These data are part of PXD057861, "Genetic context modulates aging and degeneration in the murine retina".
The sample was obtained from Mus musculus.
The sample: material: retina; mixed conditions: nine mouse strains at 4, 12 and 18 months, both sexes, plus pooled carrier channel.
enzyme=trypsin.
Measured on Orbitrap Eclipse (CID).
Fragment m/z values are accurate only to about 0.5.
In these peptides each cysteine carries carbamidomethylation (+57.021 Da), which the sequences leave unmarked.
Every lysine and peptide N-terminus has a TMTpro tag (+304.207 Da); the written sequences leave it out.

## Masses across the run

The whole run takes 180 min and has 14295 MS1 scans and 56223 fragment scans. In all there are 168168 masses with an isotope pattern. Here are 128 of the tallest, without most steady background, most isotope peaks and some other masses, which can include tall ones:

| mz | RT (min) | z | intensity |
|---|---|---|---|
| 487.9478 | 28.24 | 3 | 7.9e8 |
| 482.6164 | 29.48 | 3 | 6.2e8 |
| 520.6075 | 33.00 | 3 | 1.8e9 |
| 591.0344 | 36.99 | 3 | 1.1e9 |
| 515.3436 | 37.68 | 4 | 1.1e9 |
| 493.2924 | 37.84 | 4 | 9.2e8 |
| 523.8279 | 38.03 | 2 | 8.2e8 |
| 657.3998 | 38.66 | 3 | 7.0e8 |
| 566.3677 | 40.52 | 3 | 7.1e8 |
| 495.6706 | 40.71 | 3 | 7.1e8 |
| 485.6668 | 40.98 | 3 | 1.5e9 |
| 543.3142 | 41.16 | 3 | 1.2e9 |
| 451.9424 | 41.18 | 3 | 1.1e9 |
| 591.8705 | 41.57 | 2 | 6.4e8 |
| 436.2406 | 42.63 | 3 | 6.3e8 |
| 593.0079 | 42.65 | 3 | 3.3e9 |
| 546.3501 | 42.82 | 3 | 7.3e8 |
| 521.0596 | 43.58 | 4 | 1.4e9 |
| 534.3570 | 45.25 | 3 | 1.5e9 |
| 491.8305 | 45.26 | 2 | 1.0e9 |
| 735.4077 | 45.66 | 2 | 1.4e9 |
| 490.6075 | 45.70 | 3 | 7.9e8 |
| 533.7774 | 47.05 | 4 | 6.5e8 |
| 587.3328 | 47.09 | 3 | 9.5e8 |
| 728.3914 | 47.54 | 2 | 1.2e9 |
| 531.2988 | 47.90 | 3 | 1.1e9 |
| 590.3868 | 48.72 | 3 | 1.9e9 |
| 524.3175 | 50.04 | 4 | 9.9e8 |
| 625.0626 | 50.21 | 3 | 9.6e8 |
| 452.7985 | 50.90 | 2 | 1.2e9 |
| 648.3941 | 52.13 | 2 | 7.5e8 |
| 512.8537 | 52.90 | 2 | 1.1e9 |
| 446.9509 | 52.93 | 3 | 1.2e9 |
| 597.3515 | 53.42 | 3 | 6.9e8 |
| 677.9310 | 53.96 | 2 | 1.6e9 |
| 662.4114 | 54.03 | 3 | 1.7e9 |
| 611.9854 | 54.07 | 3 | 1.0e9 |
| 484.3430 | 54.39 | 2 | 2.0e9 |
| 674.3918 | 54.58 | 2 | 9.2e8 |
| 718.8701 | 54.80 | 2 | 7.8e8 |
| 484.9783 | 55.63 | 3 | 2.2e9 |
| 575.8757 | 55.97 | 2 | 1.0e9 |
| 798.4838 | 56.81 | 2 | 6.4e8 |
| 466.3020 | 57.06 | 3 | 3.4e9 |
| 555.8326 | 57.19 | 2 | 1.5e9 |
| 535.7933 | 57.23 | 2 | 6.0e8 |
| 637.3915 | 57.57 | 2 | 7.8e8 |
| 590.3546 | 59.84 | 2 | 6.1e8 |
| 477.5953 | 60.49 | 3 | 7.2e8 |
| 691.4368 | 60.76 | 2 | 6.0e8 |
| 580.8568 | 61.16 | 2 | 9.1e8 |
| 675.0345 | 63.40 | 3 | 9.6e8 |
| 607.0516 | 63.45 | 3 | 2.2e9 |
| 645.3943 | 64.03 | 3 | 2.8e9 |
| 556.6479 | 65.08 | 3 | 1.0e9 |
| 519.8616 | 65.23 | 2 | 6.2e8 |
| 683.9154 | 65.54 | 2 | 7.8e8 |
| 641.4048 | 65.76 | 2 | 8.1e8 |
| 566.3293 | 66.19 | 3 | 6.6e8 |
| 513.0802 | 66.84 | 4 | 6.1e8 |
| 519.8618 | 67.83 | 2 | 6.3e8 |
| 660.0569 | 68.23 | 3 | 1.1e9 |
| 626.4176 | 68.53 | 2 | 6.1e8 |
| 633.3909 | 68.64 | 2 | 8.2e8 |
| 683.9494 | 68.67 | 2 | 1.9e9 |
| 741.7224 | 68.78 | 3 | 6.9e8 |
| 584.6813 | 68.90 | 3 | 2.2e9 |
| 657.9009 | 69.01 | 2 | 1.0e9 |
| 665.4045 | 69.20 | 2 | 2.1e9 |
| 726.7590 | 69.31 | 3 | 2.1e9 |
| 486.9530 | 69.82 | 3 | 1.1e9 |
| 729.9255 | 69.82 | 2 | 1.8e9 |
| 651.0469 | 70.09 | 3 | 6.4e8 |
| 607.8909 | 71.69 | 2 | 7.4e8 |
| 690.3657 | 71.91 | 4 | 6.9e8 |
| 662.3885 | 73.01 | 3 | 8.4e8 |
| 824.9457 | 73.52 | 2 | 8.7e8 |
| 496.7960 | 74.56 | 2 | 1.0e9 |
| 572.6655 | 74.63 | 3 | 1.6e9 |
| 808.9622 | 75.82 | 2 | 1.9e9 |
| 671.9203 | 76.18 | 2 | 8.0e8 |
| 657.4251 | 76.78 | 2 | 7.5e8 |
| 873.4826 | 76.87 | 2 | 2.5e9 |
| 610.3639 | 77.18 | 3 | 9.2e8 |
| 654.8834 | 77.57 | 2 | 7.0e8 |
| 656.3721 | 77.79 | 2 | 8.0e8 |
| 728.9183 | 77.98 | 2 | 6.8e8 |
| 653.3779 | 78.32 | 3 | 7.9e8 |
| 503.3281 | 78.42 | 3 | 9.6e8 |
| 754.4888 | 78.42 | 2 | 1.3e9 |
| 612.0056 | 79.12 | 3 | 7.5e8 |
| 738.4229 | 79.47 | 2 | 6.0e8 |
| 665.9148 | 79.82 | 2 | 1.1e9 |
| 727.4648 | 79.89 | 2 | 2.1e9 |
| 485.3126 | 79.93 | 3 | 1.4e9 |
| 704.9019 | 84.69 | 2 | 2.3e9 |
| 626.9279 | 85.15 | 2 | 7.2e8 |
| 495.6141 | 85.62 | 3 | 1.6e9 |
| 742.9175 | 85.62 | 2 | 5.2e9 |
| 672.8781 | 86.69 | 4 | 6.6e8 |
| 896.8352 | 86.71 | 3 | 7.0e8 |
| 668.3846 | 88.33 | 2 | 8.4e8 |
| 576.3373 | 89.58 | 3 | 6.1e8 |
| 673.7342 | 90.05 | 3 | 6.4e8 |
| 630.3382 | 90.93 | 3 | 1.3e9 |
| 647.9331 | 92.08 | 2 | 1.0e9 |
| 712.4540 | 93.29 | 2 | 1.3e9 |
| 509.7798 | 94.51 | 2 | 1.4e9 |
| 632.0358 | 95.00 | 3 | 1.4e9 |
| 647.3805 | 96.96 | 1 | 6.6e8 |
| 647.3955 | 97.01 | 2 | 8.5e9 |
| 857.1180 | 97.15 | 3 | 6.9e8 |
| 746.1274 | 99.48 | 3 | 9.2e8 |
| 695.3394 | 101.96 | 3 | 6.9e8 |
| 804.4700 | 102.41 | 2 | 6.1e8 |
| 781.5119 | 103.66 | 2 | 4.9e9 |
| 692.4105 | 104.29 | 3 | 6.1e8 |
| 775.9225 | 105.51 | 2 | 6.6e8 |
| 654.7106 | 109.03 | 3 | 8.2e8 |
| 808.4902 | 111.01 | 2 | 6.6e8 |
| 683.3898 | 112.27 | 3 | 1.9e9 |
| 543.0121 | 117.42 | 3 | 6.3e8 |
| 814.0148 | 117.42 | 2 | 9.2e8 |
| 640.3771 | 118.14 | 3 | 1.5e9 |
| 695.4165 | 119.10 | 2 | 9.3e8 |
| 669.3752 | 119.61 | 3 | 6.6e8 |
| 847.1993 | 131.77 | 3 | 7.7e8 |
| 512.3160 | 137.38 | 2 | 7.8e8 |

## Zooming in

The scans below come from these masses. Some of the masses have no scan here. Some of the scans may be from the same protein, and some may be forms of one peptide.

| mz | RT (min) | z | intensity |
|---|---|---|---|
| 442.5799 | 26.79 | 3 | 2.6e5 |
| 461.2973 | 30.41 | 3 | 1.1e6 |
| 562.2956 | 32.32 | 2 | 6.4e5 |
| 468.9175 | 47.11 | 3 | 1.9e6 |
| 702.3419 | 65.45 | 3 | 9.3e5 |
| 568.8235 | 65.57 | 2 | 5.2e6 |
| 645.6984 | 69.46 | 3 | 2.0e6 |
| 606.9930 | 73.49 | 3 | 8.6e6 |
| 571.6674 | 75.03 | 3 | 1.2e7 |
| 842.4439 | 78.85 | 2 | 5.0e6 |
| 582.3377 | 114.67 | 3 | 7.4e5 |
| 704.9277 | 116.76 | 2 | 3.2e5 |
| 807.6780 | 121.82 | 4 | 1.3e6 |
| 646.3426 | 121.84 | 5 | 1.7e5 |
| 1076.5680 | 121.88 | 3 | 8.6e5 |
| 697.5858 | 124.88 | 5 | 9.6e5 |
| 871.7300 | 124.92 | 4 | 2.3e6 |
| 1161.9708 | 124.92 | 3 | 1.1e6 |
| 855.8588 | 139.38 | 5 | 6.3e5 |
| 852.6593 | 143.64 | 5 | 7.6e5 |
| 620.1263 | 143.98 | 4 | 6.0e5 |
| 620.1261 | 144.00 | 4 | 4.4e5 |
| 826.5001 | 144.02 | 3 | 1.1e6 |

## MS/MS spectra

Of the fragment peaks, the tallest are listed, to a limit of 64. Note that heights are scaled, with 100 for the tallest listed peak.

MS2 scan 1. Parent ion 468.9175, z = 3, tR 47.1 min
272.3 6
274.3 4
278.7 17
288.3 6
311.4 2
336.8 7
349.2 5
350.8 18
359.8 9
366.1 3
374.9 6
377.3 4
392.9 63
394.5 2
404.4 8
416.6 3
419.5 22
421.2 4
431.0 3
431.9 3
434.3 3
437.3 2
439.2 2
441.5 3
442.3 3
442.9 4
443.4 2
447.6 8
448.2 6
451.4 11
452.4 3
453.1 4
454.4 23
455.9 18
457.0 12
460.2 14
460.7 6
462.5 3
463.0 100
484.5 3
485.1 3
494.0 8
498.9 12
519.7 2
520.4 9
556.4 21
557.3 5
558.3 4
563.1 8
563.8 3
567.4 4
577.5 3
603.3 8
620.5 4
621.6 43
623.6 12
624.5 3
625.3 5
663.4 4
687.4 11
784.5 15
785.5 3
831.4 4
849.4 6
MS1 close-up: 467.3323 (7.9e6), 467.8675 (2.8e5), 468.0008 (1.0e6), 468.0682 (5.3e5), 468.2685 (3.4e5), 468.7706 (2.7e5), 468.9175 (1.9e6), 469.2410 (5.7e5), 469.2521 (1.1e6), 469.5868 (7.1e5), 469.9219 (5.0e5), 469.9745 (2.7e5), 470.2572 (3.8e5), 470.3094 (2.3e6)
Best match: SAGTPMHFPR - 99%
Assignments: 272.3 (y2), 419.5 (y3), 556.4 (y4), 278.7 (y4²⁺), 687.4 (y5), 784.5 (y6), 392.9 (y6²⁺), 520.4 (b3), 621.6 (b4), 359.8 (b5²⁺), 849.4 (b6), 494.0 (b7²⁺), 603.3 (b4-H2O), 350.8 (b5-H2O²⁺), 463.0 (prec-H2O³⁺), 557.3 (y4 13C), 785.5 (y6 13C)

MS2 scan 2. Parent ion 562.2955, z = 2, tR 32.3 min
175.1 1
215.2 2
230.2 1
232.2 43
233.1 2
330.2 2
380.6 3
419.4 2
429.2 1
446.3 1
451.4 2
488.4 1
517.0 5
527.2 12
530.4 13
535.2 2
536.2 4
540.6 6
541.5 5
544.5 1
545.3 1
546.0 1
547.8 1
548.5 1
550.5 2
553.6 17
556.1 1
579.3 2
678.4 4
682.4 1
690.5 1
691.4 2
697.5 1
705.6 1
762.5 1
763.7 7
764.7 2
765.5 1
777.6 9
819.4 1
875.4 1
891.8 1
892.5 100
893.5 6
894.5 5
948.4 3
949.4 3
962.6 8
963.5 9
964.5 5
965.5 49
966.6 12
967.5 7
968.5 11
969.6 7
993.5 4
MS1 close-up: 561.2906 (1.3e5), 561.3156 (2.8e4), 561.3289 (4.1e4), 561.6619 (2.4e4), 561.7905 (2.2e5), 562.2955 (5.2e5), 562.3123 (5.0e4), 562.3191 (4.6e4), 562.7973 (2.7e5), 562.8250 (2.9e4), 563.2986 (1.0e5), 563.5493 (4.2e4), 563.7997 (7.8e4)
Best match: NCVVDGR - 99%
Assignments: 232.2 (y2), 419.4 (b1), 678.4 (b3), 777.6 (b4), 892.5 (b5), 949.4 (b6), 215.2 (y2-NH3), 527.2 (y5-H2O), 553.6 (prec-H2O²⁺), 893.5 (b5 13C)

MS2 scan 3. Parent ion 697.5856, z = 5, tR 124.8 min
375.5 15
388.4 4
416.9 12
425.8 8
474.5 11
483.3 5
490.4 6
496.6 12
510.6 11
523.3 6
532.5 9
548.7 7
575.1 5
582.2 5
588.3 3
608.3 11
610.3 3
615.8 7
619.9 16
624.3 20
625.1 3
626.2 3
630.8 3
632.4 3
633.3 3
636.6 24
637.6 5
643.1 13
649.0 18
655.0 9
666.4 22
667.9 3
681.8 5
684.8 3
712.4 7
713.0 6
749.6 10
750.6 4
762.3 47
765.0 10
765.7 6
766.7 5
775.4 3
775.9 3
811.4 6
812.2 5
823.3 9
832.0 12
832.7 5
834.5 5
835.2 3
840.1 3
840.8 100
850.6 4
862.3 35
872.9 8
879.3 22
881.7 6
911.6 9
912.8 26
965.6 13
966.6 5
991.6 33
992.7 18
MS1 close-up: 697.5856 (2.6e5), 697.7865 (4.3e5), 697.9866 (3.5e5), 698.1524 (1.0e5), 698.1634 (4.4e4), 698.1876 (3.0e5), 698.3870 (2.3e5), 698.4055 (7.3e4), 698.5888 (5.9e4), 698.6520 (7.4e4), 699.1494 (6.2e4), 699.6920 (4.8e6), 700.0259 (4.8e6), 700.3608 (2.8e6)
Best match: FAILTDPNSNDGLVTVVKPIDFETNR - 90%
Assignments: 666.4 (y5), 991.6 (y8), 496.6 (y8²⁺), 762.3 (y10²⁺), 862.3 (y12²⁺), 911.6 (y13²⁺), 840.8 (y20³⁺), 912.8 (y22³⁺), 523.3 (b2), 636.6 (b3), 749.6 (b4), 375.5 (b4²⁺), 850.6 (b5), 965.6 (b6), 832.0 (b13²⁺), 637.6 (b3 13C), 750.6 (b4 13C), 966.6 (b6 13C), 992.7 (y8 13C)

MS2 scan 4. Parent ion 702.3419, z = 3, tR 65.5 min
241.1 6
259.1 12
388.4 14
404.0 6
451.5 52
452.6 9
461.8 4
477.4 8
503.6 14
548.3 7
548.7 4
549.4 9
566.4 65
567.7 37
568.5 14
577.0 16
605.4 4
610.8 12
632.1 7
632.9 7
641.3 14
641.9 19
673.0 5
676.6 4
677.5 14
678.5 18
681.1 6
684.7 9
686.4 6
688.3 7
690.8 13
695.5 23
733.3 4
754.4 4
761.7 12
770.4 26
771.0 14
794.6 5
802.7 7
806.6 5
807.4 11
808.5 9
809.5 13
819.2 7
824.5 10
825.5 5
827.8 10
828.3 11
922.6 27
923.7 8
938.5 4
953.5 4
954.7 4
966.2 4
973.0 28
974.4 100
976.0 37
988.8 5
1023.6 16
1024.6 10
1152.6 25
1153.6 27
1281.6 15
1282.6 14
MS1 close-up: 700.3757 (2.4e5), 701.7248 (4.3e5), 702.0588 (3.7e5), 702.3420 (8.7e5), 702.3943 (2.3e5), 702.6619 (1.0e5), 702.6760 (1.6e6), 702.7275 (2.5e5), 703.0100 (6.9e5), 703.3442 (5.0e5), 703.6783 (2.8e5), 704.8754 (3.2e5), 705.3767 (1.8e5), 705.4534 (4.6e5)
Best match: MIEEDTEEEEDK - 99%
Assignments: 451.5 (y1), 566.4 (y2), 695.5 (y3), 824.5 (y4), 953.5 (y5), 477.4 (y5²⁺), 678.5 (b3), 922.6 (b5), 1023.6 (b6), 1152.6 (b7), 577.0 (b7²⁺), 1281.6 (b8), 828.3 (b11²⁺), 677.5 (y3-H2O), 806.6 (y4-H2O), 567.7 (b7-H2O²⁺), 761.7 (b10-H2O²⁺), 549.4 (b2 or y2-NH3), 807.4 (b4 or y4-NH3), 452.6 (y1 13C), 825.5 (y4 13C), 923.7 (b5 13C), 1024.6 (b6 13C), 1282.6 (b8 13C)

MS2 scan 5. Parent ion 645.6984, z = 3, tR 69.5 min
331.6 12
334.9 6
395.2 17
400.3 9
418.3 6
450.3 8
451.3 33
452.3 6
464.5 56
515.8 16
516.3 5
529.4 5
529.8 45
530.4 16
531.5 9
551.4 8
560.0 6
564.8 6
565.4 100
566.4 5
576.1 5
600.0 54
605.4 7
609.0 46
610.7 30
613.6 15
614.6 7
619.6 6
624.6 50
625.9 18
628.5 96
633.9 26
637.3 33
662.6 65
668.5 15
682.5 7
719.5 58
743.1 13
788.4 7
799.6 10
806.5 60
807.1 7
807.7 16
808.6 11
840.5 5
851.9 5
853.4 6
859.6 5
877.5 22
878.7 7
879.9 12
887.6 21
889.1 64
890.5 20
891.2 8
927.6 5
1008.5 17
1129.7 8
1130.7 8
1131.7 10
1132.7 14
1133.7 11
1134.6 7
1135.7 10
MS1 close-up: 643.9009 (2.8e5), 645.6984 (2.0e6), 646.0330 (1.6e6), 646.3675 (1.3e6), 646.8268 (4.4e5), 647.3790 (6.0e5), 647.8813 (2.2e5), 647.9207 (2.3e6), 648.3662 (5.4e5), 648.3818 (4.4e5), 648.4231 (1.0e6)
Best match: LLHMQMASGPNK - 99%
Assignments: 451.3 (y1), 565.4 (y2), 719.5 (y4), 806.5 (y5), 877.5 (y6), 1008.5 (y7), 418.3 (b1), 668.5 (b3), 334.9 (b3²⁺), 799.6 (b4), 400.3 (b4²⁺), 927.6 (b5), 464.5 (b5²⁺), 529.8 (b6²⁺), 1129.7 (b7), 609.0 (b8²⁺), 637.3 (b9²⁺), 743.1 (b11²⁺), 788.4 (y5-H2O), 859.6 (y6-H2O), 560.0 (y8-H2O²⁺), 600.0 (b8-H2O²⁺), 628.5 (b9-H2O²⁺), 452.3 (y1 13C), 566.4 (y2 13C), 878.7 (y6 13C)

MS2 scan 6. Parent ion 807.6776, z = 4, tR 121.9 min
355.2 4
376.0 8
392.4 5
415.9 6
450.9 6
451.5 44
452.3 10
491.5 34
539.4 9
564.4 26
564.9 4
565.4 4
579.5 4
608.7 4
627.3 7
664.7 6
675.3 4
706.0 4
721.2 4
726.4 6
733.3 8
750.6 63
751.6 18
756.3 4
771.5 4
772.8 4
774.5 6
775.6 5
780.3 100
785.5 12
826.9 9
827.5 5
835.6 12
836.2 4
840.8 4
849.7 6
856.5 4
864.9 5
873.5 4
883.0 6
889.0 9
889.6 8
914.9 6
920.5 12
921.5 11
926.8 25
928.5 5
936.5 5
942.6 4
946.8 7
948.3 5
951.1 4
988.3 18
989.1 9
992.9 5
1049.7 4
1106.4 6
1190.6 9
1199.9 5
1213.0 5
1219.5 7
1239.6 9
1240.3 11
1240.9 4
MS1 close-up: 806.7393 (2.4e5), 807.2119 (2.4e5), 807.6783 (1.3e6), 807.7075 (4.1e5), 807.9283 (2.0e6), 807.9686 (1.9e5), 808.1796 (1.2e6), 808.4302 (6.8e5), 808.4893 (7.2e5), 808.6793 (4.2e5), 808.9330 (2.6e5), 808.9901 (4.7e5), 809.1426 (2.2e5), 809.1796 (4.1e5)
Best match: SVPSQPQESTNVGLYEGDWVWLK - 90%
Assignments: 451.5 (y1), 564.4 (y2), 750.6 (y3), 376.0 (y3²⁺), 849.7 (y4), 835.6 (y11²⁺), 392.4 (b1), 491.5 (b2), 780.3 (b12²⁺), 946.8 (b15²⁺), 1239.6 (b20²⁺), 785.5 (b5-H2O), 452.3 (y1 13C), 751.6 (y3 13C)

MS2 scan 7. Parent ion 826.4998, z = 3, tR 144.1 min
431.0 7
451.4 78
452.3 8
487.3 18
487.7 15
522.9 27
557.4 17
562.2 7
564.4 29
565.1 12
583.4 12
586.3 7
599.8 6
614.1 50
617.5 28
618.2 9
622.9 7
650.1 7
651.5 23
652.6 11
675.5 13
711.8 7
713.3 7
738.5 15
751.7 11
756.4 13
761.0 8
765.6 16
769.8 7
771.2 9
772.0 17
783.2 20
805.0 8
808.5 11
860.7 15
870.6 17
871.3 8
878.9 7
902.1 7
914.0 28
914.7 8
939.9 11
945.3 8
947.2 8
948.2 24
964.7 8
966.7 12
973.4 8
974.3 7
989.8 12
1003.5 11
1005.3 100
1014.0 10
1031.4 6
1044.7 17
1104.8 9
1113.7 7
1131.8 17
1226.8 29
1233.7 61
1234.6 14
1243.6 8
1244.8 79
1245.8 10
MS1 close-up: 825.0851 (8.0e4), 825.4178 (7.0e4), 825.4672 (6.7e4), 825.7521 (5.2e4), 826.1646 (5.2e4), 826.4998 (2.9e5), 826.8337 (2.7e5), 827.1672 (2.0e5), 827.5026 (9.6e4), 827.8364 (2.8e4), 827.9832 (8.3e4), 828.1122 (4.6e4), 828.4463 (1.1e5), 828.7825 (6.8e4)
Best match: ASVLGQLASLPGLDLSSLK - 99%
Assignments: 451.4 (y1), 564.4 (y2), 651.5 (y3), 738.5 (y4), 966.7 (y6), 1233.7 (y9), 617.5 (y9²⁺), 902.1 (y15²⁺), 675.5 (b4), 860.7 (b6), 1044.7 (b8), 1131.8 (b9), 1244.8 (b10), 622.9 (b10²⁺), 870.6 (b15²⁺), 1113.7 (b9-H2O), 557.4 (b9-H2O²⁺), 1226.8 (b10-H2O), 614.1 (b10-H2O²⁺), 805.0 (b14-H2O²⁺), 1005.3 (b18-H2O²⁺), 452.3 (y1 13C), 652.6 (y3 13C), 1234.6 (y9 13C), 1245.8 (b10 13C)

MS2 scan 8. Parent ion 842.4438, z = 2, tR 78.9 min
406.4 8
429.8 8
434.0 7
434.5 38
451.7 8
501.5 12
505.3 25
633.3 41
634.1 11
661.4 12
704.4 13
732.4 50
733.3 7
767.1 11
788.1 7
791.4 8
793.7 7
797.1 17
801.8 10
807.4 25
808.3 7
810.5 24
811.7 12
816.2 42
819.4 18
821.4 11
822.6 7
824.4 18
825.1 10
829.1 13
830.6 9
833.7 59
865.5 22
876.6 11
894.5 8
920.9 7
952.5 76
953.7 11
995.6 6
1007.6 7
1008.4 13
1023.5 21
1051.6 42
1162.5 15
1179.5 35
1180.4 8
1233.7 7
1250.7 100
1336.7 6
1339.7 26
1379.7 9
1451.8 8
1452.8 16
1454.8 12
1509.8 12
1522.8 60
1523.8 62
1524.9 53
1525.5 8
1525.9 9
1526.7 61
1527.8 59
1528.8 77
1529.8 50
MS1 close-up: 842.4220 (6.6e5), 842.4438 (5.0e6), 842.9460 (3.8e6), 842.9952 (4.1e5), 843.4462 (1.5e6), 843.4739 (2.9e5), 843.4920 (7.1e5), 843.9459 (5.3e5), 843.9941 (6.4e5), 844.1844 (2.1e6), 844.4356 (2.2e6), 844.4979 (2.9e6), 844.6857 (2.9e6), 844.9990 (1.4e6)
Best match: EAQVSGFCGVLGR - 99%
Assignments: 501.5 (y5), 661.4 (y6), 865.5 (y8), 952.5 (y9), 1051.6 (y10), 1179.5 (y11), 1250.7 (y12), 434.5 (b1), 505.3 (b2), 633.3 (b3), 732.4 (b4), 819.4 (b5), 876.6 (b6), 1023.5 (b7), 1339.7 (b10), 1452.8 (b11), 1509.8 (b12), 1162.5 (y11-NH3), 1233.7 (y12-NH3), 406.4 (a1), 704.4 (a4), 995.6 (a7), 833.7 (prec-H2O²⁺), 634.1 (b3 13C), 733.3 (b4 13C), 953.7 (y9 13C), 1180.4 (y11 13C)

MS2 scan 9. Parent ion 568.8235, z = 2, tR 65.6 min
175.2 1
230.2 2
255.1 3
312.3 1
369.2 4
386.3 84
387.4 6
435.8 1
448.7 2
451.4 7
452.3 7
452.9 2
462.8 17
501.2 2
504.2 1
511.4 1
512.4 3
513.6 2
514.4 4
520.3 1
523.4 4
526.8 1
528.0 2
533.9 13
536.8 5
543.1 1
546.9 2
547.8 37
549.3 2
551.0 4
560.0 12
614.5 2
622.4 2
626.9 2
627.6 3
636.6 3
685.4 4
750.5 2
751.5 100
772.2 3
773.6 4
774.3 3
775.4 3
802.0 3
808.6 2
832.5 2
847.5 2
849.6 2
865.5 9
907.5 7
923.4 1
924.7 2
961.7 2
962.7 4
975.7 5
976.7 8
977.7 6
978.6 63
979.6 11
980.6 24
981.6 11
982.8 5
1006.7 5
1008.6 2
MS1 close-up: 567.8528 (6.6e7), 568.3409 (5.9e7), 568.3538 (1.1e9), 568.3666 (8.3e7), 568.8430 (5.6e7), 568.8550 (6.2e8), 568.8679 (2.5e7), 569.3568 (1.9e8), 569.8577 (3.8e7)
Best match: FALDGGPR - 99%
Assignments: 386.3 (y4), 614.5 (y6), 685.4 (y7), 523.4 (b2), 751.5 (b4), 808.6 (b5), 865.5 (b6), 962.7 (b7), 255.1 (y2-NH3), 369.2 (y4-NH3), 847.5 (b6-H2O), 560.0 (prec-H2O²⁺), 387.4 (y4 13C)

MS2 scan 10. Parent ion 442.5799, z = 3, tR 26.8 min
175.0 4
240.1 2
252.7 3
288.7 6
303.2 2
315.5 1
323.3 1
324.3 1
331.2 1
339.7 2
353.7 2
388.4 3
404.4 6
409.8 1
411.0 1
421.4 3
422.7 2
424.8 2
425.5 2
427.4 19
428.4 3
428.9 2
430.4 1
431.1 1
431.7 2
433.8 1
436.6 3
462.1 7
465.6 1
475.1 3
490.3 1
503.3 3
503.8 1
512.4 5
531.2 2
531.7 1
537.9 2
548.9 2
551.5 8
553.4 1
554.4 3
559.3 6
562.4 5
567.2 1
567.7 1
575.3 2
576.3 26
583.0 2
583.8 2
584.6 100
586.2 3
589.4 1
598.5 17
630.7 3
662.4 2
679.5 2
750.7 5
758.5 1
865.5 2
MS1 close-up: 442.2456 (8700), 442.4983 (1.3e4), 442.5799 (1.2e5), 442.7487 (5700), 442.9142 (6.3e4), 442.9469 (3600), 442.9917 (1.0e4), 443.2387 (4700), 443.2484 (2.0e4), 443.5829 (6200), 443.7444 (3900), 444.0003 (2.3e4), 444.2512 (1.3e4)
Best match: RDAQFTQR - 99%
Assignments: 404.4 (y3), 551.5 (y4), 388.4 (b4²⁺), 462.1 (b5²⁺), 512.4 (b6²⁺), 576.3 (b2 or b7²⁺)

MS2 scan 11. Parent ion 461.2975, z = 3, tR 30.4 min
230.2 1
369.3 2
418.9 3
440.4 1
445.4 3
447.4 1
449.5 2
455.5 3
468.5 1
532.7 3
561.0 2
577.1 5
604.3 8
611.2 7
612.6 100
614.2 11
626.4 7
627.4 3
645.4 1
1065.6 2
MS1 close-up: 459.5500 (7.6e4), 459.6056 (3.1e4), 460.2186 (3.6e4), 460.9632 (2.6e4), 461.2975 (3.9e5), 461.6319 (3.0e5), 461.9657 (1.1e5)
Best match: KVVQGSR - 90%
Assignments: 645.4 (y6), 369.3 (b1²⁺), 418.9 (b2²⁺), 532.7 (b4²⁺), 604.3 (b6²⁺), 455.5 (prec-H2O³⁺)

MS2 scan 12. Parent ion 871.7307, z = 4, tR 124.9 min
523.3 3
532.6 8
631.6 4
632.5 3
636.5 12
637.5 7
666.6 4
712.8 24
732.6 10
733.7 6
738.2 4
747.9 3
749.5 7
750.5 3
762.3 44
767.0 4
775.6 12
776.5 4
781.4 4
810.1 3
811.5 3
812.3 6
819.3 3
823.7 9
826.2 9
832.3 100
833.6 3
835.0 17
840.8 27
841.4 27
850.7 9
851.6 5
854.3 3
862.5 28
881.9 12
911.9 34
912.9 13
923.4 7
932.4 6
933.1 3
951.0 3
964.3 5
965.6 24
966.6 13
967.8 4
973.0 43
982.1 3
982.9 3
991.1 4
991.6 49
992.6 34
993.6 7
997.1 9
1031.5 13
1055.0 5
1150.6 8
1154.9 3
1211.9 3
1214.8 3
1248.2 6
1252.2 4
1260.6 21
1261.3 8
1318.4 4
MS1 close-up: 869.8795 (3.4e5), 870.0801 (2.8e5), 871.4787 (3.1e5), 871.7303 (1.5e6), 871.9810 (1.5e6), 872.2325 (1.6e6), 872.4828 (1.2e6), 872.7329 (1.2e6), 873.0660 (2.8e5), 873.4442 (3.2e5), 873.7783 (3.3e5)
Same neutral mass as scan 3, in a different charge state and at about the same time. Recurring here: that scan's b4, b5, b6, b13²⁺, y8, y10²⁺, y13²⁺ and y20³⁺.
Best match: FAILTDPNSNDGLVTVVKPIDFETNR - 99%
Assignments: 781.4 (y6), 991.6 (y8), 712.8 (y9²⁺), 762.3 (y10²⁺), 911.9 (y13²⁺), 1154.9 (y18²⁺), 1211.9 (y19²⁺), 1260.6 (y20²⁺), 840.8 (y20³⁺), 523.3 (b2), 636.5 (b3), 749.5 (b4), 850.7 (b5), 965.6 (b6), 775.6 (b12²⁺), 832.3 (b13²⁺), 881.9 (b14²⁺), 1031.5 (b17²⁺), 973.0 (b16-H2O²⁺), 637.5 (b3 13C), 750.5 (b4 13C), 851.6 (b5 13C), 966.6 (b6 13C), 992.6 (y8 13C)

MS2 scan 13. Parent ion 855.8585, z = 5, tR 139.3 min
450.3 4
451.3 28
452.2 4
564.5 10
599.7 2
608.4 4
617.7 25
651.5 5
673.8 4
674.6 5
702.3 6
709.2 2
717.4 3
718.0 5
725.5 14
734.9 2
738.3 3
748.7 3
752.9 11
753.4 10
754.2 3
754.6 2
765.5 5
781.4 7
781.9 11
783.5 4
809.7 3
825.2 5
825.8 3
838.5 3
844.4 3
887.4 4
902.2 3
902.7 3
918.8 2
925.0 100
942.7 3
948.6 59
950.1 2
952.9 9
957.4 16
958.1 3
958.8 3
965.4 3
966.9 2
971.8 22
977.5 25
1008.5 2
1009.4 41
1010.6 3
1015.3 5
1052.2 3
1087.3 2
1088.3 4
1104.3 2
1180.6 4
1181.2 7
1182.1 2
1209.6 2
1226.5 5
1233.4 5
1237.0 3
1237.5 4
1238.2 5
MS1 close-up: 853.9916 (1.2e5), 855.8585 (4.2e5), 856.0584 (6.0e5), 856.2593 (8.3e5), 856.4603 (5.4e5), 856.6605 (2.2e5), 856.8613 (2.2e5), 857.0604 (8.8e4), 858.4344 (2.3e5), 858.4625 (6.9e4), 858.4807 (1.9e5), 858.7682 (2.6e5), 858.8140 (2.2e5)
Relative to scan 7, the neutral mass is about 1797.78 Da heavier. Recurring here: that scan's y1, y2, y3 and y9²⁺.
Best match: M[Oxidation]IEEDTEEEEDKASVLGQLASLPGLDLSSLK - 99%
Assignments: 451.3 (y1), 564.5 (y2), 651.5 (y3), 617.7 (y9²⁺), 752.9 (y12²⁺), 958.8 (y16²⁺), 1180.6 (b15²⁺), 948.6 (y6-H2O)

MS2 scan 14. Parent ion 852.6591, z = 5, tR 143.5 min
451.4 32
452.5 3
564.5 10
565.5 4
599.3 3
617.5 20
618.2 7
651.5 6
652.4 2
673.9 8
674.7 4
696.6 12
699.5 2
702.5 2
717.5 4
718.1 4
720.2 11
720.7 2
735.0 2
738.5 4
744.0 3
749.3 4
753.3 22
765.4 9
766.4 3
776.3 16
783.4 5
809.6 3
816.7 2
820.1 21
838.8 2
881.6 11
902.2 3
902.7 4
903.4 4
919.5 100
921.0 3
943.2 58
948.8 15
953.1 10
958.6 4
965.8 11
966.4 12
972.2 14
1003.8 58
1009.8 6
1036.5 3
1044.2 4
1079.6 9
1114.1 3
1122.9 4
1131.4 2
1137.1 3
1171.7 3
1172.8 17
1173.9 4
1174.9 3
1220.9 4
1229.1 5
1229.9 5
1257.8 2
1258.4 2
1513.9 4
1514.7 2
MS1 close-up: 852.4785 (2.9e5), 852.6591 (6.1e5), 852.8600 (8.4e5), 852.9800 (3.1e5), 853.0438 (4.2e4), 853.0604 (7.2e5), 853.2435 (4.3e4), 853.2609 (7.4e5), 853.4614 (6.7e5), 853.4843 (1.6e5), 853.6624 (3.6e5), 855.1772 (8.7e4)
Against scan 13, this peptide measures about 16.00 Da lighter. Shared peaks include scan 13's y1, y2, y3, y9²⁺, y12²⁺ and y16²⁺. Moved by the same mass, divided by the ion's charge: that scan's b15²⁺ to 1172.8.
Best match: MIEEDTEEEEDKASVLGQLASLPGLDLSSLK - 99%
Assignments: 451.4 (y1), 564.5 (y2), 651.5 (y3), 738.5 (y4), 966.4 (y6), 617.5 (y9²⁺), 673.9 (y10²⁺), 717.5 (y11²⁺), 753.3 (y12²⁺), 809.6 (y13²⁺), 958.6 (y16²⁺), 1044.2 (b12²⁺), 1172.8 (b15²⁺), 1257.8 (b17²⁺), 1513.9 (b22²⁺), 1079.6 (y7 or b13²⁺), 452.5 (y1 13C), 565.5 (y2 13C), 652.4 (y3 13C)

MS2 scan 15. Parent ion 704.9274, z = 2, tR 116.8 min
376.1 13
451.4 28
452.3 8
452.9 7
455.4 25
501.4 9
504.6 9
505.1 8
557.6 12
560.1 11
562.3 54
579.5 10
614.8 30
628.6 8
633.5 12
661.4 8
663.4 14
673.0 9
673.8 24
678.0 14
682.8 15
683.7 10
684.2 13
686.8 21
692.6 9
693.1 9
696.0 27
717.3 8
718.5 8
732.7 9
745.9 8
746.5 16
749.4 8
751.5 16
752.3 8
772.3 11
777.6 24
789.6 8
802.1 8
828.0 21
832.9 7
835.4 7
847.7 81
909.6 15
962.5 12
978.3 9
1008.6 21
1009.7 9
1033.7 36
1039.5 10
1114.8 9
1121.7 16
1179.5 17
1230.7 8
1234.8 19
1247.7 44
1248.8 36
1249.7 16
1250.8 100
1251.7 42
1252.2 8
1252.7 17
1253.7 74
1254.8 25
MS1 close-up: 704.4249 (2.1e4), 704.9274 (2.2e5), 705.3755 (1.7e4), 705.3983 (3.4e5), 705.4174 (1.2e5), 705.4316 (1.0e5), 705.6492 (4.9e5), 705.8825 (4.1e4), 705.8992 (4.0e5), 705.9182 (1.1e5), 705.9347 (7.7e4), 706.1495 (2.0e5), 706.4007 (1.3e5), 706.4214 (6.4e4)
Best match: AADALYVLLR - 99%
Assignments: 663.4 (y5), 847.7 (y7), 962.5 (y8), 1033.7 (y9), 562.3 (b3), 633.5 (b4), 746.5 (b5), 909.6 (b6), 1008.6 (b7), 1121.7 (b8), 1234.8 (b9), 696.0 (prec-H2O²⁺), 1009.7 (b7 13C)

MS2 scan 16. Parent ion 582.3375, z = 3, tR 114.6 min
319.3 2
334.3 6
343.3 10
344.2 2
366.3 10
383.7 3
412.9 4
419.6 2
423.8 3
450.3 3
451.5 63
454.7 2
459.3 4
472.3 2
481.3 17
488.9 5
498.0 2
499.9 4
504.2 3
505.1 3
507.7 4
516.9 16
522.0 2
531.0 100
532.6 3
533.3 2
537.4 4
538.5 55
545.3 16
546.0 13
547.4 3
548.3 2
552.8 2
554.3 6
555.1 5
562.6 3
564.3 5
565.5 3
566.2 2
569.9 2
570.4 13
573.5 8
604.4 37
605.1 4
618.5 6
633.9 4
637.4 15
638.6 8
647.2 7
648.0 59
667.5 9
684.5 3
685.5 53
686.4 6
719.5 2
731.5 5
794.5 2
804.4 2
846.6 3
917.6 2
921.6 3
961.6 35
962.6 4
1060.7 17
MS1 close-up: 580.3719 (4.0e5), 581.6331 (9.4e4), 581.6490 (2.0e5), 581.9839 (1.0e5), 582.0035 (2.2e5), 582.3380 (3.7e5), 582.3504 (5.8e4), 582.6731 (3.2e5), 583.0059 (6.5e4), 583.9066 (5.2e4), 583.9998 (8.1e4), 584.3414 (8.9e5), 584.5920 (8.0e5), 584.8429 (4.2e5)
Best match: LEALDDVFSK - 99%
Assignments: 451.5 (y1), 538.5 (y2), 685.5 (y3), 343.3 (y3²⁺), 450.3 (y5²⁺), 547.4 (b2), 618.5 (b3), 731.5 (b4), 366.3 (b4²⁺), 846.6 (b5), 423.8 (b5²⁺), 961.6 (b6), 481.3 (b6²⁺), 1060.7 (b7), 531.0 (b7²⁺), 604.4 (b8²⁺), 648.0 (b9²⁺), 667.5 (y3-H2O), 686.4 (y3 13C), 962.6 (b6 13C)

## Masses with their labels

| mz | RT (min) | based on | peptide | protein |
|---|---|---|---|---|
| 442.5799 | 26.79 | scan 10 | RDAQFTQR | Cplx3 |
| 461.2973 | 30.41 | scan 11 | KVVQGSR | Gucy2e |
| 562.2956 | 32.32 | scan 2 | NCVVDGR | Gucy2e (or a close relative) |
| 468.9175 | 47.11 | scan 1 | SAGTPMHFPR | Gucy2e |
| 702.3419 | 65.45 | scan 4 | MIEEDTEEEEDK | Cplx3 |
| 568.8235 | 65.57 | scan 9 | FALDGGPR | Gucy2e |
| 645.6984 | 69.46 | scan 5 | LLHMQMASGPNK | Gucy2e |
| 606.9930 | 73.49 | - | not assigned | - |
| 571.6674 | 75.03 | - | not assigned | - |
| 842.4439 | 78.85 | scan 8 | EAQVSGFCGVLGR | Gucy2e |
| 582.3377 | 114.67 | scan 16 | LEALDDVFSK | Nenf |
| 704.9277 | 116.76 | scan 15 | AADALYVLLR | Gucy2e |
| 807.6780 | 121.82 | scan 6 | SVPSQPQESTNVGLYEGDWVWLK | Gucy2e |
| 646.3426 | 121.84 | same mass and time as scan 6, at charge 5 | SVPSQPQESTNVGLYEGDWVWLK | Gucy2e |
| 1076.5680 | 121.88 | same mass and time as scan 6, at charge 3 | SVPSQPQESTNVGLYEGDWVWLK | Gucy2e |
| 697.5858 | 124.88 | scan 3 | FAILTDPNSNDGLVTVVKPIDFETNR | Cdh2 |
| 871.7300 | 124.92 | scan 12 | FAILTDPNSNDGLVTVVKPIDFETNR | Cdh2 |
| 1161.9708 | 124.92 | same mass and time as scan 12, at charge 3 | FAILTDPNSNDGLVTVVKPIDFETNR | Cdh2 |
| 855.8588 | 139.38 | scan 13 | M[Oxidation]IEEDTEEEEDKASVLGQLASLPGLDLSSLK | Cplx3 |
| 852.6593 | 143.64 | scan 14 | MIEEDTEEEEDKASVLGQLASLPGLDLSSLK | Cplx3 |
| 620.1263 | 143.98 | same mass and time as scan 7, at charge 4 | ASVLGQLASLPGLDLSSLK | Cplx3 |
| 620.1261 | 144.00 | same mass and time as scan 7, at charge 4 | ASVLGQLASLPGLDLSSLK | Cplx3 |
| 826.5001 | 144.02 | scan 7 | ASVLGQLASLPGLDLSSLK | Cplx3 |

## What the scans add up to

- Scans 1, 2, 5, 6, 8, 9, 11 and 15: 8 peptides of Retinal guanylyl cyclase 1 (Gucy2e, P52785). These scans cover residues 91-98, 171-180, 387-399, 432-441, 494-505, 525-531, 544-566 and 674-680 of its 1108 residues. 1 of the peptides could also come from a close relative.
- Scans 4, 7, 10, 13 and 14: 4 peptides of Complexin-3 (Cplx3, Q8R1B5). These scans cover residues 58-65 and 108-138 of its 158 residues.